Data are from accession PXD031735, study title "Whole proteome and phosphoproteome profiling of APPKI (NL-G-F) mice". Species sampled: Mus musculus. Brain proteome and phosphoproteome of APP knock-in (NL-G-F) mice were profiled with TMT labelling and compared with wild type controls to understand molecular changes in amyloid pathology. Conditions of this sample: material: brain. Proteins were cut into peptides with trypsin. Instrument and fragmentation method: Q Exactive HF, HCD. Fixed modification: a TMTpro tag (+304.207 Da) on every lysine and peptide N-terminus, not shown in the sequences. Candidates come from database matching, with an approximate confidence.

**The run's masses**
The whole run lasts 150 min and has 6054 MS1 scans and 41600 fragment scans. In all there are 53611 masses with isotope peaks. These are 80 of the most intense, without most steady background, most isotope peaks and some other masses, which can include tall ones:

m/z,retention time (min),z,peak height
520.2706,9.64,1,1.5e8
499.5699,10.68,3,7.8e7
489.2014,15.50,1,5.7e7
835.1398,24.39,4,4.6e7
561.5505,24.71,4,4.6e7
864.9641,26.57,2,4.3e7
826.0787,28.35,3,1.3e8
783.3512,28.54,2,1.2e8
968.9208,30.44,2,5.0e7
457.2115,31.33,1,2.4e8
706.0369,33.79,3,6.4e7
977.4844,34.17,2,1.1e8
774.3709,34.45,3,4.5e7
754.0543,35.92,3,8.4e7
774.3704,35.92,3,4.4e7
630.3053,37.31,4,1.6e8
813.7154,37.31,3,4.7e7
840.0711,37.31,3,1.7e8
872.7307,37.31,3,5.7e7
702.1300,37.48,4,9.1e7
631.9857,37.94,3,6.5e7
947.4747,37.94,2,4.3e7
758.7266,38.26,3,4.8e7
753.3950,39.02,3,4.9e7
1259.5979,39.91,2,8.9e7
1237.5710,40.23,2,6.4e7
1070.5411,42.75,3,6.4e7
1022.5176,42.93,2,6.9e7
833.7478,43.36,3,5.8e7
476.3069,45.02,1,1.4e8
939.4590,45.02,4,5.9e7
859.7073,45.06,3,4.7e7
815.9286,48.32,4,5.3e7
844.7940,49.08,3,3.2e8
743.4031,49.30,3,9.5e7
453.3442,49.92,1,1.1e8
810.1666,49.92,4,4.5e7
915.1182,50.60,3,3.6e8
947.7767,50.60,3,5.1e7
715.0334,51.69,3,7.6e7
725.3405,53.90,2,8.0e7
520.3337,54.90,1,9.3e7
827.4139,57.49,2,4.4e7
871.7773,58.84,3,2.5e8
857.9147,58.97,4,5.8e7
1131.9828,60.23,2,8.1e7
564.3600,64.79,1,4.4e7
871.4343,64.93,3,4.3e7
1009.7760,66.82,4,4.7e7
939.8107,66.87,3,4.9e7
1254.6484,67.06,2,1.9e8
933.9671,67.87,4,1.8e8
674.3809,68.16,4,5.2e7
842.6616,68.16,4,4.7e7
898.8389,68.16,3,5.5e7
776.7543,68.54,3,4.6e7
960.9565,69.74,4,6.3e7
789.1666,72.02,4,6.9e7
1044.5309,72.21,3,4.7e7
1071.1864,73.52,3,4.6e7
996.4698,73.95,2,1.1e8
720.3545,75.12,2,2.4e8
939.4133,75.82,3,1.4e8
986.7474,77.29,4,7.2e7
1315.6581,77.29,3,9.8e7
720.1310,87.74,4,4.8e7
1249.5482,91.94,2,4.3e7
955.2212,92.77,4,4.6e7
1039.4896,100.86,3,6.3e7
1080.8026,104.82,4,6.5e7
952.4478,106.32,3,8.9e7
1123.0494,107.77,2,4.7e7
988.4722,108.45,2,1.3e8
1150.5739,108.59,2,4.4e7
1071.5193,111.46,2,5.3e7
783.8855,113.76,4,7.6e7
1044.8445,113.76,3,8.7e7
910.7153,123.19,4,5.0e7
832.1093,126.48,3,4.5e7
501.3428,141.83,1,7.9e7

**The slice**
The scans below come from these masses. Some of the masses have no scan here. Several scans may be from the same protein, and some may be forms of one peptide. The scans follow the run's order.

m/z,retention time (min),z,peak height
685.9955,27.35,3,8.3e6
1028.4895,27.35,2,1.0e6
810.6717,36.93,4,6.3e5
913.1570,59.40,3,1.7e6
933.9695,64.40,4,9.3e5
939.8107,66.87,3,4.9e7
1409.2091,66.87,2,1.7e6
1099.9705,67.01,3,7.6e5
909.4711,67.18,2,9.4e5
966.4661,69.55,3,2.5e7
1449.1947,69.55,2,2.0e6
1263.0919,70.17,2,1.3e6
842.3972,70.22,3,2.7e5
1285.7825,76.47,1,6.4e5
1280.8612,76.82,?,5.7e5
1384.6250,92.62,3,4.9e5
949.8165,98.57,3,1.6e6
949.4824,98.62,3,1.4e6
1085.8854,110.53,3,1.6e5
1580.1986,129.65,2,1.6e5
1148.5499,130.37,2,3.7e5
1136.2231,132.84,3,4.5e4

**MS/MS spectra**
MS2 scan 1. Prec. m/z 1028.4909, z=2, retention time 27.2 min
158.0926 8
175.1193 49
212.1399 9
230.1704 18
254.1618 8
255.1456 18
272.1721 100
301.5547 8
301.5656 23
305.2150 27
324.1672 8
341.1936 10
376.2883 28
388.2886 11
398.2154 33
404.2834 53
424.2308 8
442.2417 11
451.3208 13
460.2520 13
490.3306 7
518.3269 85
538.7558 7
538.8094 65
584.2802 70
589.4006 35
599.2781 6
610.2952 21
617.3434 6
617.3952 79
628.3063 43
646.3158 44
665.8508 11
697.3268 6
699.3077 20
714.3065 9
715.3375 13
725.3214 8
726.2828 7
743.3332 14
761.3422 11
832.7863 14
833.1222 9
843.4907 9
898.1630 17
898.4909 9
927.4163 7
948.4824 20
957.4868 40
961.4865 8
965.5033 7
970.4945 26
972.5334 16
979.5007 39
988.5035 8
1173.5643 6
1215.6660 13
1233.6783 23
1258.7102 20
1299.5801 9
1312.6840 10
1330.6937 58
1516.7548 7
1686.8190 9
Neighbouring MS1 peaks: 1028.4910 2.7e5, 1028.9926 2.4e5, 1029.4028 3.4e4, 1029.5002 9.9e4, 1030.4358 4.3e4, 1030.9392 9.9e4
Assigned peaks: [(175.1193, "y1 +R"), (272.1721, "y2 +P"), (460.2520, "y4 +TS"), (646.3158, "y6 +GE"), (761.3422, "y7 +N[+0.9840]"), (404.2834, "b1 +V"), (518.3269, "b2 +N"), (617.3952, "b3 +V"), (843.4907, "b5 +PE"), (972.5334, "b6 +E"), (158.0926, "y1-NH3"), (254.1618, "y2-H2O"), (255.1456, "y2-NH3"), (341.1936, "y3-H2O"), (442.2417, "y4-H2O"), (628.3063, "y6-H2O"), (743.3332, "y7-H2O"), (1312.6840, "b9-H3PO4"), (697.3268, "b9-NH3(2+)"), (1686.8190, "b13-H3PO4"), (376.2883, "a1"), (490.3306, "a2"), (589.4006, "a3"), (979.5007, "precursor-H3PO4(2+)"), (305.2150, "intact tag")]
Candidates, best first:
  VNVPEES[+79.9663]RN[+0.9840]GETSPR | 90%
Source protein: Gamma-adducin (Add3, Q9QYB5)

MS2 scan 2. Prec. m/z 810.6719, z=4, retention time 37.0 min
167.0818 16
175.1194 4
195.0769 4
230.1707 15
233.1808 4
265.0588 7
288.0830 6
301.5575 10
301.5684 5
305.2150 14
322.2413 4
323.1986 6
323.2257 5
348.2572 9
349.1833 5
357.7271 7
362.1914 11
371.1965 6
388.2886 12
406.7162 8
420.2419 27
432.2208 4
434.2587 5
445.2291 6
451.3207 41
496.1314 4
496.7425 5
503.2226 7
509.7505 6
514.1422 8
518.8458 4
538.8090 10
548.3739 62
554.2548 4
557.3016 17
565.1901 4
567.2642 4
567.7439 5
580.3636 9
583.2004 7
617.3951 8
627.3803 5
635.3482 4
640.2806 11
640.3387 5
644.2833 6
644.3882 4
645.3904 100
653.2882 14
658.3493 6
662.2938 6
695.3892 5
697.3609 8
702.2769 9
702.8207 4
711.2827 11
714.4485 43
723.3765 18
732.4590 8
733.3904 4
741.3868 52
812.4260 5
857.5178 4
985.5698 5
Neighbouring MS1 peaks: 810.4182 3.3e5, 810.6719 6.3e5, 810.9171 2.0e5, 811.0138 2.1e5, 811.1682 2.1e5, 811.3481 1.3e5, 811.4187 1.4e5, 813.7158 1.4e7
Assigned peaks: [(451.3207, "y1 +K"), (580.3636, "y2 +E"), (695.3892, "y3 +D"), (857.5178, "b5"), (985.5698, "b6 +Q"), (635.3482, "b9-H3PO4(2+)"), (305.2150, "intact tag")]
Candidates, best first:
  RPEAVQNTS[+79.9663]VDASEDQKDEK selected as M+1 | 40%
  RPEAVQNT[+79.9663]SVDASEDQKDEK selected as M+1 | 30%
  RPEAVQNTSVDAS[+79.9663]EDQKDEK selected as M+1 | 5%
Source protein: cGMP-dependent 3',5'-cyclic phosphodiesterase (Pde2a, Q922S4), if the peptide is right

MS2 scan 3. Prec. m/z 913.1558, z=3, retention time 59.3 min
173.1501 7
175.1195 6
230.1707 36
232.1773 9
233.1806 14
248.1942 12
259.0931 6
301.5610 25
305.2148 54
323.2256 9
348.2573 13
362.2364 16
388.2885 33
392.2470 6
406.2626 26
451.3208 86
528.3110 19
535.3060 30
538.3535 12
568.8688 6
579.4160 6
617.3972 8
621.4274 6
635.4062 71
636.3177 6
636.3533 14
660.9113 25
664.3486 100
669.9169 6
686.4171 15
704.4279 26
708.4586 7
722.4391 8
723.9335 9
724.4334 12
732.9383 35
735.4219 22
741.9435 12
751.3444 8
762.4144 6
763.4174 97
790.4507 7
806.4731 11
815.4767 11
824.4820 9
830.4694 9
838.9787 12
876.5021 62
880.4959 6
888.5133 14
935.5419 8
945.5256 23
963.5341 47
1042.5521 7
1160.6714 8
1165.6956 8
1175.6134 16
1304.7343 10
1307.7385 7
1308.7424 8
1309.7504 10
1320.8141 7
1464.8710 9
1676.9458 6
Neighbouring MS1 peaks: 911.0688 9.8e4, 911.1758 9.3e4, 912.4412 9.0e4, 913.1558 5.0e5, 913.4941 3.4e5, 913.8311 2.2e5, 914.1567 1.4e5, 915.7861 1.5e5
Assigned peaks: [(451.3208, "y1 +K"), (538.3535, "y2 +S"), (635.4062, "y3 +P"), (406.2626, "b1 +T"), (535.3060, "b2 +E"), (664.3486, "b3 +E"), (763.4174, "b4 +V"), (876.5021, "b5 +L"), (963.5341, "b6 +S"), (1175.6134, "b8 +PD"), (617.3972, "y3-H2O"), (704.4279, "y4-H3PO4"), (568.8688, "y5-H3PO4(2+)"), (1320.8141, "y7-H3PO4"), (660.9113, "y7-H3PO4(2+)"), (1464.8710, "y9-H3PO4"), (732.9383, "y9-H3PO4(2+)"), (790.4507, "y10-H3PO4(2+)"), (1676.9458, "y11-H3PO4"), (838.9787, "y11-H3PO4(2+)"), (945.5256, "b6-H2O"), (636.3533, "a3"), (735.4219, "a4"), (935.5419, "a6"), (880.4959, "precursor-H3PO4(3+)"), (259.0931, "int EE"), (305.2148, "intact tag")]
Candidates, best first:
  TEEVLSPDGSPSKS[+79.9663]PSK | 85%
  TEEVLSPDGS[+79.9663]PSKSPSK | 10%
  TEEVLSPDGSPS[+79.9663]KSPSK | 5%
Source protein: Gamma-adducin (Add3, Q9QYB5)

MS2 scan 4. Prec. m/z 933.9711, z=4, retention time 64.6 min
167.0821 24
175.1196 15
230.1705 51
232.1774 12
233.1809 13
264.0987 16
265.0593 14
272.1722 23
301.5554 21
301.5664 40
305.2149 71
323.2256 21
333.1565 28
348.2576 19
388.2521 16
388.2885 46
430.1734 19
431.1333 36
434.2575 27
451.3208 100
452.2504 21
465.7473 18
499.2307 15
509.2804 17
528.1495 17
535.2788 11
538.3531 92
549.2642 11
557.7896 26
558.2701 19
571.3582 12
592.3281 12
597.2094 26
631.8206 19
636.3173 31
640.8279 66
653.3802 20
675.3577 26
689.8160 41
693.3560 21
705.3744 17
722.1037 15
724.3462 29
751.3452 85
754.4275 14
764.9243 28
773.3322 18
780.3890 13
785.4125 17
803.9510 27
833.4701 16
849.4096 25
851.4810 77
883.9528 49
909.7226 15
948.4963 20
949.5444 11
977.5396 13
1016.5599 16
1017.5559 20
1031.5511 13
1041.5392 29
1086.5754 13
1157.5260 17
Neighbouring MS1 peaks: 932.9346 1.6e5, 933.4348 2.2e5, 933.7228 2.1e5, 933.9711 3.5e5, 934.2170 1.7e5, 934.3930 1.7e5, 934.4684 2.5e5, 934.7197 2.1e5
Assigned peaks: [(451.3208, "y1 +K"), (571.3582, "y4(2+) +EEK"), (764.9243, "y7(2+) +EEE"), (434.2575, "b1 +E"), (636.3173, "b3 +SD"), (751.3452, "b4 +D"), (592.3281, "b5(2+) +K"), (705.3744, "b7(2+) +PE"), (883.9528, "b10(2+) +IED"), (305.2149, "intact tag")]
Candidates, best first:
  ESDDKPEIEDVGS[+79.9663]DEEEEEKK | 90%
Source protein: Heat shock protein HSP 90-alpha (Hsp90aa1, P07901)

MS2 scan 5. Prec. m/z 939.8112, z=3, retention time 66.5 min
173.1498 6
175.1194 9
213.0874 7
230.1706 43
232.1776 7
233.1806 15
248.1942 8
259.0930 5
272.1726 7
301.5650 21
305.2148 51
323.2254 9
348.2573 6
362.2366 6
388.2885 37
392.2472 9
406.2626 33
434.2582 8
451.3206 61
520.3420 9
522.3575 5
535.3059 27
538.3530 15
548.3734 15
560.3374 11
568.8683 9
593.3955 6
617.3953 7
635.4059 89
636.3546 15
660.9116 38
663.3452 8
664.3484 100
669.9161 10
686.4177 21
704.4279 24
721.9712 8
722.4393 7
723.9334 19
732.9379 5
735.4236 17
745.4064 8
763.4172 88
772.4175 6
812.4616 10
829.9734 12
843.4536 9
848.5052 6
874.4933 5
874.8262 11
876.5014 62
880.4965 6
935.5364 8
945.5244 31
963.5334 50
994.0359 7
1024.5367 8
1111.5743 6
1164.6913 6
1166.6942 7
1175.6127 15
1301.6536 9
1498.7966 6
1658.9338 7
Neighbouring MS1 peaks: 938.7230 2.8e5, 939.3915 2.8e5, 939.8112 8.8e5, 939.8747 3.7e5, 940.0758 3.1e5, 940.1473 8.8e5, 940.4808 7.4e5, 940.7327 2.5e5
Relative to scan 3, this peptide measures about 79.97 Da heavier. The peaks in common include scan 3's b3, b4, b5, b6, b8, y1, y2 and y3.
Assigned peaks: [(451.3206, "y1 +K"), (538.3530, "y2 +S"), (635.4059, "y3 +P"), (406.2626, "b1 +T"), (535.3059, "b2 +E"), (664.3484, "b3 +E"), (763.4172, "b4 +V"), (876.5014, "b5 +L"), (963.5334, "b6 +S"), (1175.6127, "b8 +PD"), (520.3420, "y2-H2O"), (617.3953, "y3-H2O"), (704.4279, "y4-H3PO4"), (568.8683, "y5-H3PO4(2+)"), (660.9116, "y7-H3PO4(2+)"), (745.4064, "b4-H2O"), (945.5244, "b6-H2O"), (1301.6536, "b10-H3PO4"), (636.3546, "a3"), (735.4236, "a4"), (848.5052, "a5"), (935.5364, "a6"), (213.0874, "int PD"), (259.0930, "int EE"), (305.2148, "intact tag")]
Candidates, best first:
  TEEVLSPDGS[+79.9663]PSKS[+79.9663]PSK | 85%
  TEEVLSPDGS[+79.9663]PS[+79.9663]KSPSK | 5%
Source protein: Gamma-adducin (Add3, Q9QYB5)

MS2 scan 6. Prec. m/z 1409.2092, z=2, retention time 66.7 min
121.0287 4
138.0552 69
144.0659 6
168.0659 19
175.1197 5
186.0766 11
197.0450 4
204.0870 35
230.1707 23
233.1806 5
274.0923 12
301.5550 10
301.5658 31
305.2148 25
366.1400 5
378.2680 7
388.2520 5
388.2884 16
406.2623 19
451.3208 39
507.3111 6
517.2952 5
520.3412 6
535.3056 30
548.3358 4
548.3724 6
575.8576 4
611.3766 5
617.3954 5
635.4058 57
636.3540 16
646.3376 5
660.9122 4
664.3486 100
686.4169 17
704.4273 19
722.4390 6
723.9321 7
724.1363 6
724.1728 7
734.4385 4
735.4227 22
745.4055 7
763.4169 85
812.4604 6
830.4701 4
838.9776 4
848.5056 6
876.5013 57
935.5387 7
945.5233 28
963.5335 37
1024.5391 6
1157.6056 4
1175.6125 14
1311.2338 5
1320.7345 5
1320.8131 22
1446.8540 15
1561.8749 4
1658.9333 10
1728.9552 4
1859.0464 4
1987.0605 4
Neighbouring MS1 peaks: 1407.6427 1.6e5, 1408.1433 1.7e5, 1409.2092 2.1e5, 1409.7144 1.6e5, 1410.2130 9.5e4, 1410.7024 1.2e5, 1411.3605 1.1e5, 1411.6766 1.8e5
The same neutral mass as scan 5, in a different charge state and at about the same time. The peaks in common include scan 5's b2, b3, b4, b5, b6, b8, y1 and y3.
Assigned peaks: [(451.3208, "y1 +K"), (635.4058, "y3 +PS"), (406.2623, "b1 +T"), (535.3056, "b2 +E"), (664.3486, "b3 +E"), (763.4169, "b4 +V"), (876.5013, "b5 +L"), (963.5335, "b6 +S"), (1175.6125, "b8 +PD"), (520.3412, "y2-H2O"), (617.3954, "y3-H2O"), (704.4273, "y4-H3PO4"), (1320.8131, "y7-H3PO4"), (517.2952, "b2-H2O"), (646.3376, "b3-H2O"), (745.4055, "b4-H2O"), (945.5233, "b6-H2O"), (1157.6056, "b8-H2O"), (378.2680, "a1"), (507.3111, "a2"), (636.3540, "a3"), (735.4227, "a4"), (848.5056, "a5"), (935.5387, "a6"), (305.2148, "intact tag")]
Candidates, best first:
  TEEVLSPDGS[+79.9663]PSKS[+79.9663]PSK | 60%
  TEEVLSPDGS[+79.9663]PS[+79.9663]KSPSK | 35%
Source protein: Gamma-adducin (Add3, Q9QYB5)

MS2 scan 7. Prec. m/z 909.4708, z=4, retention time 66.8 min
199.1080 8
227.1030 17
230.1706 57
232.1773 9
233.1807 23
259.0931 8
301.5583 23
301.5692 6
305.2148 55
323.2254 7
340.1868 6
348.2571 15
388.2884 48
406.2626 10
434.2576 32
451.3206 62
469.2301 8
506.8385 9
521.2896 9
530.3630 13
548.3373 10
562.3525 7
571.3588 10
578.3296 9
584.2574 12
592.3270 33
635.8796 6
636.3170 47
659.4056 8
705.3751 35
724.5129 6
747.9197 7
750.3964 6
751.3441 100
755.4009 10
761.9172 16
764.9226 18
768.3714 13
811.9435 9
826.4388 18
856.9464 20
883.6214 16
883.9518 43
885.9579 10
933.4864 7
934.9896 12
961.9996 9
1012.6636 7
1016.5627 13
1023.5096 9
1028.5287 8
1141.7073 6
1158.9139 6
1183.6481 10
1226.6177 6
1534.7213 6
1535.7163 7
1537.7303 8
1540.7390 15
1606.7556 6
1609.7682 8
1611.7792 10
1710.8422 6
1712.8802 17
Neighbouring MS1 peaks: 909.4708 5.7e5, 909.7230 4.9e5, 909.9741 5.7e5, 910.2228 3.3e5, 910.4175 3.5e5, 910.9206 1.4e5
Compared with scan 4, the neutral mass is about 98.00 Da lighter. Shared peaks include that scan's b3, b4, b5(2+), b7(2+), b10(2+), y1, y4(2+) and y7(2+).
Assigned peaks: [(451.3206, "y1 +K"), (883.6214, "y2 +K"), (1012.6636, "y3 +E"), (506.8385, "y3(2+)"), (1141.7073, "y4 +E"), (571.3588, "y4(2+)"), (635.8796, "y5(2+) +E"), (764.9226, "y7(2+) +EE"), (1712.8802, "y9 +S[-18.0106]D"), (856.9464, "y9(2+)"), (934.9896, "y11(2+) +VG"), (1226.6177, "y16(2+)"), (434.2576, "b1 +E"), (521.2896, "b2 +S"), (636.3170, "b3 +D"), (751.3441, "b4 +D"), (1183.6481, "b5 +K"), (592.3270, "b5(2+)"), (705.3751, "b7(2+) +PE"), (761.9172, "b8(2+) +I"), (826.4388, "b9(2+) +E"), (883.9518, "b10(2+) +D"), (933.4864, "b11(2+) +V"), (961.9996, "b12(2+) +G"), (562.3525, "y4-H2O(2+)"), (406.2626, "a1"), (199.1080, "int PE-CO"), (227.1030, "int PE"), (259.0931, "int EE"), (340.1868, "int PEI"), (469.2301, "int PEIE"), (530.3630, "int KP"), (548.3373, "int DK"), (584.2574, "int PEIED"), (659.4056, "int KPE"), (750.3964, "int SDDK"), (305.2148, "intact tag")]
Candidates, best first:
  ESDDKPEIEDVGS[-18.0106]DEEEEEKK | 75%
  ESDDKPEIEDVGSD[-18.0106]EEEEEKK | 10%
Source protein: Heat shock protein HSP 90-alpha (Hsp90aa1, P07901)

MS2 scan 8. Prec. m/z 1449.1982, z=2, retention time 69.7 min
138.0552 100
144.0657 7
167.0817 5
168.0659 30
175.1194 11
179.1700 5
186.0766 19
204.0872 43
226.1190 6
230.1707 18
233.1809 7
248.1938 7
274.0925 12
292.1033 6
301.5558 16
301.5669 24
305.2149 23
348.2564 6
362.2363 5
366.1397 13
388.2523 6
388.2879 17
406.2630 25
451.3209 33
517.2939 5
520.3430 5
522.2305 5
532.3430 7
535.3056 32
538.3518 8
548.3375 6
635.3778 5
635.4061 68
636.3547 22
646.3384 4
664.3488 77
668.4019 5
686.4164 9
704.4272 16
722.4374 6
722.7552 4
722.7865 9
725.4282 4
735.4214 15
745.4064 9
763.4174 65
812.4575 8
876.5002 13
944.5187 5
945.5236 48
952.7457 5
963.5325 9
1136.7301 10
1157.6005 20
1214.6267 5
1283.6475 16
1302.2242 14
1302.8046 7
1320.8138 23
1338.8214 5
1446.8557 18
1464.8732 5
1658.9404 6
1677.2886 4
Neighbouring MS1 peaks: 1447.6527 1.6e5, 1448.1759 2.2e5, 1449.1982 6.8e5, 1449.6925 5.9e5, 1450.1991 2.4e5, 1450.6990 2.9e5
Relative to scan 5, the neutral mass is about 79.97 Da heavier. Shared peaks include that scan's b1, b2, b3, b4, b5, y1, y2 and y3.
Assigned peaks: [(451.3209, "y1 +K"), (538.3518, "y2 +S"), (635.4061, "y3 +P"), (406.2630, "b1 +T"), (535.3056, "b2 +E"), (664.3488, "b3 +E"), (763.4174, "b4 +V"), (876.5002, "b5 +L"), (520.3430, "y2-H2O"), (704.4272, "y4-H3PO4"), (1136.7301, "y5-H3PO4"), (1320.8138, "y7-H3PO4"), (517.2939, "b2-H2O"), (646.3384, "b3-H2O"), (745.4064, "b4-H2O"), (945.5236, "b6-H3PO4"), (1157.6005, "b8-H3PO4"), (1214.6267, "b9-H3PO4"), (636.3547, "a3"), (735.4214, "a4"), (305.2149, "intact tag")]
Candidates, best first:
  TEEVLS[+79.9663]PDGS[+79.9663]PSKS[+79.9663]PSK | 85%
  TEEVLS[+79.9663]PDGS[+79.9663]PS[+79.9663]KSPSK | 15%
Source protein: Gamma-adducin (Add3, Q9QYB5)

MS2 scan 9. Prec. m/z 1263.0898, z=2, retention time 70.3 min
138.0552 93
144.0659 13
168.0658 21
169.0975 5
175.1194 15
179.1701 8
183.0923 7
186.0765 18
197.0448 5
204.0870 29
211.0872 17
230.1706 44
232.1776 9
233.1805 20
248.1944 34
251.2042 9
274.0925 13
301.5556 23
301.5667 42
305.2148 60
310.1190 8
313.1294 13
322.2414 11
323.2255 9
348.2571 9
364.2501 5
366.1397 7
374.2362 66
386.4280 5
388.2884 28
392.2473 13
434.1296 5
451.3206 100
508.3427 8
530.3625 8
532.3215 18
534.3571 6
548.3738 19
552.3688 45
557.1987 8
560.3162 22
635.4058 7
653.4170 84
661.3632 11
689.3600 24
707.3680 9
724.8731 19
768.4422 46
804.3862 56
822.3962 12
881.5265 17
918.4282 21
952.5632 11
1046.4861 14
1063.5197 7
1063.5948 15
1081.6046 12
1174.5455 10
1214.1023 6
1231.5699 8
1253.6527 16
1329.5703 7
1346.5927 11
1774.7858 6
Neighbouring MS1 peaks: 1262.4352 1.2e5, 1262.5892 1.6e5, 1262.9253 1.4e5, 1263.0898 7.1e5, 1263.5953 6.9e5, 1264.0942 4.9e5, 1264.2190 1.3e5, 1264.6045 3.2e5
Assigned peaks: [(451.3206, "y1 +K"), (552.3688, "y2 +T"), (653.4170, "y3 +T"), (768.4422, "y4 +D"), (881.5265, "y5 +L"), (952.5632, "y6 +A"), (1081.6046, "y7 +E"), (1253.6527, "y9 +GD"), (534.3571, "y2-H2O"), (635.4058, "y3-H2O"), (1063.5948, "y7-H2O"), (560.3162, "b2-H3PO4"), (689.3600, "b3-H3PO4"), (804.3862, "b4-H3PO4"), (918.4282, "b5-H3PO4"), (1046.4861, "b6-H3PO4"), (1174.5455, "b7-H3PO4"), (1231.5699, "b8-H3PO4"), (1346.5927, "b9-H3PO4"), (1774.7858, "b13-H3PO4"), (1214.1023, "precursor-H3PO4(2+)"), (305.2148, "intact tag")]
Candidates, best first:
  S[+79.9663]WEDNQQGDEALDTTK | 99%
Source protein: Testican-2 (Spock2, Q9ER58)

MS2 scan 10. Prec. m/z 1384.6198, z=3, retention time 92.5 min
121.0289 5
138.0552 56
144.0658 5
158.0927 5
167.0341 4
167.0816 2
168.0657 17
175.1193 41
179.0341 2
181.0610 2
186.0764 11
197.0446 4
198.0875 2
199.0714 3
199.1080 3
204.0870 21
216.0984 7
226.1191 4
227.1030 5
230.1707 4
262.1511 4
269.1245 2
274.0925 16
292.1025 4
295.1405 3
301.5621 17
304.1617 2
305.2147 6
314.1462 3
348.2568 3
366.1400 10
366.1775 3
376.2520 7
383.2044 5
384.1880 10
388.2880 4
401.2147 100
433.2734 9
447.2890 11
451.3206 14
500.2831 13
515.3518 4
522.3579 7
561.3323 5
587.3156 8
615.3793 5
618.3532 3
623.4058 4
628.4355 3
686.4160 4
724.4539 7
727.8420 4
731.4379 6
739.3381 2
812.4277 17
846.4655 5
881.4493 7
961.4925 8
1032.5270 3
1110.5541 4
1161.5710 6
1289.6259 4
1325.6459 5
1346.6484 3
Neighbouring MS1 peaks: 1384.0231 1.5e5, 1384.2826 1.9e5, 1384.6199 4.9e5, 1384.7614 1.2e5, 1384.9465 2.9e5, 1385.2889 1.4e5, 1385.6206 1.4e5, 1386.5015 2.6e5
Assigned peaks: [(175.1193, "y1 +R"), (304.1617, "y2 +E"), (401.2147, "y3 +P"), (500.2831, "y4 +V"), (587.3156, "y5 +S"), (812.4277, "y7 +PQ"), (433.2734, "b1 +Q"), (561.3323, "b2 +Q"), (618.3532, "b3 +G"), (731.4379, "b4 +L"), (846.4655, "b5 +D"), (961.4925, "b6 +D"), (1032.5270, "b7 +A"), (1161.5710, "b8 +E"), (1289.6259, "b9 +Q"), (1346.6484, "b10 +G"), (158.0927, "y1-NH3"), (383.2044, "y3-H2O"), (384.1880, "y3-NH3"), (881.4493, "y8-H3PO4"), (1110.5541, "y10-H3PO4"), (1325.6459, "y12-H3PO4"), (198.0875, "int SQ-H2O"), (199.1080, "int PE-CO"), (216.0984, "int SQ"), (226.1191, "int PQ"), (227.1030, "int PE"), (305.2147, "intact tag")]
Candidates, best first:
  QQGLDDAEQGS[+79.9663]LSDDAASVSQIQSQTQS[+79.9663]PQSVPER selected as M+1 | 35%
  QQGLDDAEQGSLSDDAAS[+79.9663]VSQIQSQTQS[+79.9663]PQSVPER selected as M+1 | 20%
  QQGLDDAEQGSLS[+79.9663]DDAASVSQIQSQTQS[+79.9663]PQSVPER selected as M+1 | 20%
  QQGLDDAEQGSLSDDAASVS[+79.9663]QIQSQTQS[+79.9663]PQSVPER selected as M+1 | 20%
Source protein: Gamma-adducin (Add3, Q9QYB5)

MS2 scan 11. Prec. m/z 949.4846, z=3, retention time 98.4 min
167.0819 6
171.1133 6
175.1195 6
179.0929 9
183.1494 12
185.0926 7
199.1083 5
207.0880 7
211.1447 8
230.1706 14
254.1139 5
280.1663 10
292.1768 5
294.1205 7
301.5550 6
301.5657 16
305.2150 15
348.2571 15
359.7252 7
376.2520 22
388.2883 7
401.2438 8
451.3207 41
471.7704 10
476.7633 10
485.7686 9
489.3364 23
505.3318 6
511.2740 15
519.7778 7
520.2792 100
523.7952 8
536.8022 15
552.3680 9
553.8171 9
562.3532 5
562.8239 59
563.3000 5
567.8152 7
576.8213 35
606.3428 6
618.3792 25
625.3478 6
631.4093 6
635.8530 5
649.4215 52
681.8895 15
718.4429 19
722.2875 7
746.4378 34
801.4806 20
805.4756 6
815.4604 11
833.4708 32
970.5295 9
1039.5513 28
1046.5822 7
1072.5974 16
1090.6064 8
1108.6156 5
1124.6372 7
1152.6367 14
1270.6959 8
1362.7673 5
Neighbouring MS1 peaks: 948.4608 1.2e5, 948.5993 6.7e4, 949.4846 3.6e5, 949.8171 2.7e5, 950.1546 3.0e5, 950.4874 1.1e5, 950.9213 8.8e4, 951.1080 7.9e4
Assigned peaks: [(451.3207, "y1 +K"), (552.3680, "y2 +T"), (649.4215, "y3 +P"), (376.2520, "b1 +A"), (489.3364, "b2 +L"), (618.3792, "b3 +E"), (746.4378, "b4 +Q"), (833.4708, "b5 +S"), (970.5295, "b6 +H"), (485.7686, "b6(2+)"), (631.4093, "y3-H2O"), (718.4429, "y4-H3PO4"), (359.7252, "y4-H3PO4(2+)"), (1090.6064, "y8-H3PO4"), (815.4604, "b5-H2O"), (476.7633, "b6-H2O(2+)"), (1039.5513, "b7-H3PO4"), (520.2792, "b7-H3PO4(2+)"), (1152.6367, "b8-H3PO4"), (576.8213, "b8-H3PO4(2+)"), (625.3478, "b9-H3PO4(2+)"), (1362.7673, "b10-H3PO4"), (681.8895, "b10-H3PO4(2+)"), (348.2571, "a1"), (805.4756, "a5"), (167.0819, "int PS-H2O"), (171.1133, "int PT-CO"), (183.1494, "int LP-CO"), (185.0926, "int PS"), (199.1083, "int PT"), (211.1447, "int LP"), (305.2150, "intact tag")]
Candidates, best first:
  ALEQSHS[+79.9663]LPLPTPSSTS[+79.9663]PTK | 85%
  ALEQSHS[+79.9663]LPLPT[+79.9663]PSSTSPTK | 10%
Source protein: Guanine nucleotide exchange factor DBS (Mcf2l, Q64096)

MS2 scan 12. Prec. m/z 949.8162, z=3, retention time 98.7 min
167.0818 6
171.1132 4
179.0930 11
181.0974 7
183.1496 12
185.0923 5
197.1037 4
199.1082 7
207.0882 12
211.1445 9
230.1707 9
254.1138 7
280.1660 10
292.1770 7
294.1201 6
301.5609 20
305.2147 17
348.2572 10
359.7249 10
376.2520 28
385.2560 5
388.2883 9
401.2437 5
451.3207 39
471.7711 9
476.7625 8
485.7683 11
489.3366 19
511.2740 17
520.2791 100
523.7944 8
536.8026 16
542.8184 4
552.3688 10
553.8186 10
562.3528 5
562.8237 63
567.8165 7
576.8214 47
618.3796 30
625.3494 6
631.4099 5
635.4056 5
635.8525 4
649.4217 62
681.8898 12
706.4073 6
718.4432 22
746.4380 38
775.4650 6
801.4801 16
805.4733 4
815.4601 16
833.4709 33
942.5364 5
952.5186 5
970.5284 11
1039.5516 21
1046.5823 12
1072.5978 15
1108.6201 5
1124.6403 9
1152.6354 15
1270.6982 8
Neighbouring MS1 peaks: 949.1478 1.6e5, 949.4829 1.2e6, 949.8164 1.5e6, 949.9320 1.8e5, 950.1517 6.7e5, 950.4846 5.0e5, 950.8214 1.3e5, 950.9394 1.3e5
Assigned peaks: [(451.3207, "y1 +K"), (552.3688, "y2 +T"), (649.4217, "y3 +P"), (376.2520, "b1 +A"), (489.3366, "b2 +L"), (618.3796, "b3 +E"), (746.4380, "b4 +Q"), (833.4709, "b5 +S"), (970.5284, "b6 +H"), (485.7683, "b6(2+)"), (631.4099, "y3-H2O"), (718.4432, "y4-H3PO4"), (359.7249, "y4-H3PO4(2+)"), (815.4601, "b5-H2O"), (952.5186, "b6-H2O"), (476.7625, "b6-H2O(2+)"), (1039.5516, "b7-H3PO4"), (520.2791, "b7-H3PO4(2+)"), (1152.6354, "b8-H3PO4"), (576.8214, "b8-H3PO4(2+)"), (625.3494, "b9-H3PO4(2+)"), (681.8898, "b10-H3PO4(2+)"), (348.2572, "a1"), (805.4733, "a5"), (942.5364, "a6"), (167.0818, "int PS-H2O"), (171.1132, "int PT-CO"), (181.0974, "int PT-H2O"), (183.1496, "int LP-CO"), (185.0923, "int PS"), (199.1082, "int PT"), (211.1445, "int LP"), (305.2147, "intact tag")]
Candidates, best first:
  ALEQSHS[+79.9663]LPLPTPSSTS[+79.9663]PTK selected as M+1 | 70%
  ALEQSHS[+79.9663]LPLPT[+79.9663]PSSTSPTK selected as M+1 | 30%
Source protein: Guanine nucleotide exchange factor DBS (Mcf2l, Q64096)

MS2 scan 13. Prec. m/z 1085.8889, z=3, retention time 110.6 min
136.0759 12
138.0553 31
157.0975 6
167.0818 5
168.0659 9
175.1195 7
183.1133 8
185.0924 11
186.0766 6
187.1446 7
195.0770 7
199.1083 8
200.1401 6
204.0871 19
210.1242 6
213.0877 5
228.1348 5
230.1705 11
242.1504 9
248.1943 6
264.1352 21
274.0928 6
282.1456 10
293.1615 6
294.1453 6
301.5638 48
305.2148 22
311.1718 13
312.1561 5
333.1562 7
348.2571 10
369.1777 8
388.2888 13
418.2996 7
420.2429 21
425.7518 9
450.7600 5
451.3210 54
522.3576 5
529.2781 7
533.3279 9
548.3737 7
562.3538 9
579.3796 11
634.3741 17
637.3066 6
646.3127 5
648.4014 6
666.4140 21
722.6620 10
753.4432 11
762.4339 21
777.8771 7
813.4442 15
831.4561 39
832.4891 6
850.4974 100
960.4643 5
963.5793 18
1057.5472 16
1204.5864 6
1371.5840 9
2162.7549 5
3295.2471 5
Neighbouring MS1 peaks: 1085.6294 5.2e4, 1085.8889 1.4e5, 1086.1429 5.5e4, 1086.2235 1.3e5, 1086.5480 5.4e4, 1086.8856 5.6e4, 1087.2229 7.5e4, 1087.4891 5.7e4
Assigned peaks: [(451.3210, "y1 +K"), (579.3796, "y2 +Q"), (666.4140, "y3 +S"), (753.4432, "y4 +S"), (850.4974, "y5 +P"), (425.7518, "y5(2+)"), (963.5793, "y6 +L"), (420.2429, "b1 +D"), (533.3279, "b2 +L"), (634.3741, "b3 +T"), (762.4339, "b4 +Q"), (562.3538, "y2-NH3"), (648.4014, "y3-H2O"), (832.4891, "y5-H2O"), (831.4561, "b5-H3PO4"), (1057.5472, "b7-H3PO4"), (1204.5864, "b8-H3PO4"), (1371.5840, "b9-H2O"), (157.0975, "int SP-CO"), (167.0818, "int SP-H2O"), (185.0924, "int SP"), (199.1083, "int PT"), (200.1401, "int QV-CO"), (228.1348, "int QV"), (242.1504, "int IQ"), (136.0759, "Y immonium"), (305.2148, "intact tag")]
Candidates, best first:
  DLTQS[+79.9663]PEM[+15.9949]SPTTIQVTYLPSSQK | 99%
Source protein: Protein C1orf43 homolog (Q8R092)

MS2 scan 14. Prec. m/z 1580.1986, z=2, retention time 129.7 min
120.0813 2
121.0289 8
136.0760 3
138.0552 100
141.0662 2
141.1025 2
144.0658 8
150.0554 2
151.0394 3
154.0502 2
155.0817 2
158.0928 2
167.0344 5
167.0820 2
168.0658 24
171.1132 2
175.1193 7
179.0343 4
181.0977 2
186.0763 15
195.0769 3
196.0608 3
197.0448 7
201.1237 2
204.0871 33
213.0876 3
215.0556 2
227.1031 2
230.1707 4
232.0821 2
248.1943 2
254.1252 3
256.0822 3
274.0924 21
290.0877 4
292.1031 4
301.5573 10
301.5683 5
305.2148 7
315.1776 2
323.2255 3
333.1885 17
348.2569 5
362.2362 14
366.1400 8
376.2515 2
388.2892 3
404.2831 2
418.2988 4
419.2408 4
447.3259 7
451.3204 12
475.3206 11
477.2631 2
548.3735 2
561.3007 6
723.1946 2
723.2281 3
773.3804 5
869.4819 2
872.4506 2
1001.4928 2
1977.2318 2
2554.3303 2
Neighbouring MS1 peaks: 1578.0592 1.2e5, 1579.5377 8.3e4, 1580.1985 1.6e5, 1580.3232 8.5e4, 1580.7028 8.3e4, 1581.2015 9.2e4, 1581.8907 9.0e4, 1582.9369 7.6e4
Assigned peaks: [(175.1193, "y1 +R"), (333.1885, "y3 +GT"), (561.3007, "y5 +LD"), (773.3804, "y7 +PD"), (872.4506, "y8 +V"), (1001.4928, "y9 +E"), (362.2362, "b1 +G"), (475.3206, "b2 +L"), (158.0928, "y1-NH3"), (315.1776, "y3-H2O"), (869.4819, "b6-H3PO4"), (447.3259, "a2"), (120.0813, "F immonium"), (136.0760, "Y immonium"), (305.2148, "intact tag")]
Candidates, best first:
  GLPS[+79.9663]NNS[+79.9663]LDFLDEEYEVPDLDGTR | 60%
  GLPS[+79.9663]NNSLDFLDEEY[+79.9663]EVPDLDGTR | 25%
Source protein: cGMP-dependent 3',5'-cyclic phosphodiesterase (Pde2a, Q922S4)

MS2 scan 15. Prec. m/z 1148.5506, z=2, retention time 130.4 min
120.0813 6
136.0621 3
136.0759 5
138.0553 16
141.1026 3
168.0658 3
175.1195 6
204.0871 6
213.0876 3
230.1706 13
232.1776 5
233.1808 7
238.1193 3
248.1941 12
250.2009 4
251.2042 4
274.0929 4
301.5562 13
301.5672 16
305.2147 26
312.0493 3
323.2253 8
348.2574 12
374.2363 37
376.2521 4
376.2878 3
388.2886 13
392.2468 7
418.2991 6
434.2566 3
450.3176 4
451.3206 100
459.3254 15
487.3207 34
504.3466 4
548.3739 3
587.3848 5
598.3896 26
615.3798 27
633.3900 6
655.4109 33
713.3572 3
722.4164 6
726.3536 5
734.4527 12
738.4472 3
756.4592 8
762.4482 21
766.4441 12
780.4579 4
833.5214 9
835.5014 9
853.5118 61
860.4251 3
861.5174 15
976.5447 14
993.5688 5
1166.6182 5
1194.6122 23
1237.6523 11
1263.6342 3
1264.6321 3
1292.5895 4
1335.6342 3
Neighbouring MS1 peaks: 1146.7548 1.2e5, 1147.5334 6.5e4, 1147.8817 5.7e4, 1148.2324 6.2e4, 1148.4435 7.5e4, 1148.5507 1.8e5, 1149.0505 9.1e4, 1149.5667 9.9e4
Assigned peaks: nothing assigned
Candidates, best first: unassigned

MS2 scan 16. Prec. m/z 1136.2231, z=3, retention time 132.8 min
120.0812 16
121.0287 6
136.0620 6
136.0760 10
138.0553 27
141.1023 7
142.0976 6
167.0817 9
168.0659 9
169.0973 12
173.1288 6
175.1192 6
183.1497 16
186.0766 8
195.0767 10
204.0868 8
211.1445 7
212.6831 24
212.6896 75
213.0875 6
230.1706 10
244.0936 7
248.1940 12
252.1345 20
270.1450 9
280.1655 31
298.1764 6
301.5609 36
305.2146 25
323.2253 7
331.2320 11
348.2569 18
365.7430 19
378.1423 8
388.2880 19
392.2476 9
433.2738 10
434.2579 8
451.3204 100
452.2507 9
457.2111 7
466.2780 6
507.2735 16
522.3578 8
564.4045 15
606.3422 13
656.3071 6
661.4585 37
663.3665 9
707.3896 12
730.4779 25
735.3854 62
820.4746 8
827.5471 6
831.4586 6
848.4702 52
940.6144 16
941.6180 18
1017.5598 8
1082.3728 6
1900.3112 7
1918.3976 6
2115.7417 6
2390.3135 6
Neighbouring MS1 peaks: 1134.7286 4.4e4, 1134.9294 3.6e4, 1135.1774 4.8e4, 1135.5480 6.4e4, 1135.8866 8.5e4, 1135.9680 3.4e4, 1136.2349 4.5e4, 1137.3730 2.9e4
Assigned peaks: [(451.3204, "y1 +K"), (564.4045, "y2 +L"), (661.4585, "y3 +P"), (331.2320, "y3(2+)"), (392.2476, "b1 +S"), (507.2735, "b2 +D"), (606.3422, "b3 +V"), (735.3854, "b4 +E"), (848.4702, "b5 +I"), (730.4779, "y4-H3PO4"), (365.7430, "y4-H3PO4(2+)"), (940.6144, "y6-H3PO4"), (707.3896, "a4"), (820.4746, "a5"), (252.1345, "int PAT-H2O"), (270.1450, "int PAT"), (378.1423, "int PLS[+79.9663]"), (120.0812, "F immonium"), (305.2146, "intact tag"), (941.6180, "y6-H3PO4 iso1")]
Candidates, best first:
  SDVEIPATVTAFSFEDDS[+79.9663]APLS[+79.9663]PLK selected as M+2 | 35%
  SDVEIPAT[+79.9663]VTAFSFEDDSAPLS[+79.9663]PLK selected as M+2 | 25%
  SDVEIPATVT[+79.9663]AFSFEDDSAPLS[+79.9663]PLK selected as M+2 | 15%
  SDVEIPATVTAFS[+79.9663]FEDDSAPLS[+79.9663]PLK selected as M+2 | 15%
Source protein: Gamma-adducin (Add3, Q9QYB5)

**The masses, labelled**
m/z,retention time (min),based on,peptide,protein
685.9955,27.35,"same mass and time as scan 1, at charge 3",VNVPEES[+79.9663]RN[+0.9840]GETSPR,Add3
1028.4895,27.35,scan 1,VNVPEES[+79.9663]RN[+0.9840]GETSPR,Add3
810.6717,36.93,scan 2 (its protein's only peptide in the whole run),RPEAVQNTS[+79.9663]VDASEDQKDEK selected as M+1 (only a guess),"Pde2a, if the peptide is right (rests on one peptide)"
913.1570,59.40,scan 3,TEEVLSPDGSPSKS[+79.9663]PSK (site uncertain),Add3
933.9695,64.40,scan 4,ESDDKPEIEDVGS[+79.9663]DEEEEEKK,Hsp90aa1
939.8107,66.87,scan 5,TEEVLSPDGS[+79.9663]PSKS[+79.9663]PSK (site uncertain),Add3
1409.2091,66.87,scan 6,TEEVLSPDGS[+79.9663]PSKS[+79.9663]PSK (site uncertain),Add3
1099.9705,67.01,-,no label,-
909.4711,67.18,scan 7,ESDDKPEIEDVGS[-18.0106]DEEEEEKK (site uncertain),Hsp90aa1
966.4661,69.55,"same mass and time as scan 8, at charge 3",TEEVLS[+79.9663]PDGS[+79.9663]PSKS[+79.9663]PSK (site uncertain),Add3
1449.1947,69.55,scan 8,TEEVLS[+79.9663]PDGS[+79.9663]PSKS[+79.9663]PSK (site uncertain),Add3
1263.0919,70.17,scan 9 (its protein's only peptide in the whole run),S[+79.9663]WEDNQQGDEALDTTK,Spock2 (rests on one peptide)
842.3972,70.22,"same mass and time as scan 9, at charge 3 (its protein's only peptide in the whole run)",S[+79.9663]WEDNQQGDEALDTTK,Spock2 (rests on one peptide)
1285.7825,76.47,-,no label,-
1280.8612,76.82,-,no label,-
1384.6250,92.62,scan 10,QQGLDDAEQGS[+79.9663]LSDDAASVSQIQSQTQS[+79.9663]PQSVPER selected as M+1 (site uncertain),Add3
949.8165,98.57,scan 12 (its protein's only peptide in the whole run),ALEQSHS[+79.9663]LPLPTPSSTS[+79.9663]PTK selected as M+1 (site uncertain),Mcf2l (rests on one peptide)
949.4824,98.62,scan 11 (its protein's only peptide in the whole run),ALEQSHS[+79.9663]LPLPTPSSTS[+79.9663]PTK (site uncertain),Mcf2l (rests on one peptide)
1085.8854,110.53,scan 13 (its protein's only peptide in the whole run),DLTQS[+79.9663]PEM[+15.9949]SPTTIQVTYLPSSQK,Protein C1orf43 homolog (Q8R092) (rests on one peptide)
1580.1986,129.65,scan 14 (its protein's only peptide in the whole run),GLPS[+79.9663]NNS[+79.9663]LDFLDEEYEVPDLDGTR (site uncertain),Pde2a (rests on one peptide)
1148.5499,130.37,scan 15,no label,-
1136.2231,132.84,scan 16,SDVEIPATVTAFSFEDDS[+79.9663]APLS[+79.9663]PLK selected as M+2 (site uncertain),Add3

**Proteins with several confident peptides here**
- Scans 1, 3, 5, 6, 8, 10 and 16: 4 peptides of Gamma-adducin (Add3, Q9QYB5). These scans cover residues 402-426, 449-463, 573-607 and 668-684 of its 706 residues.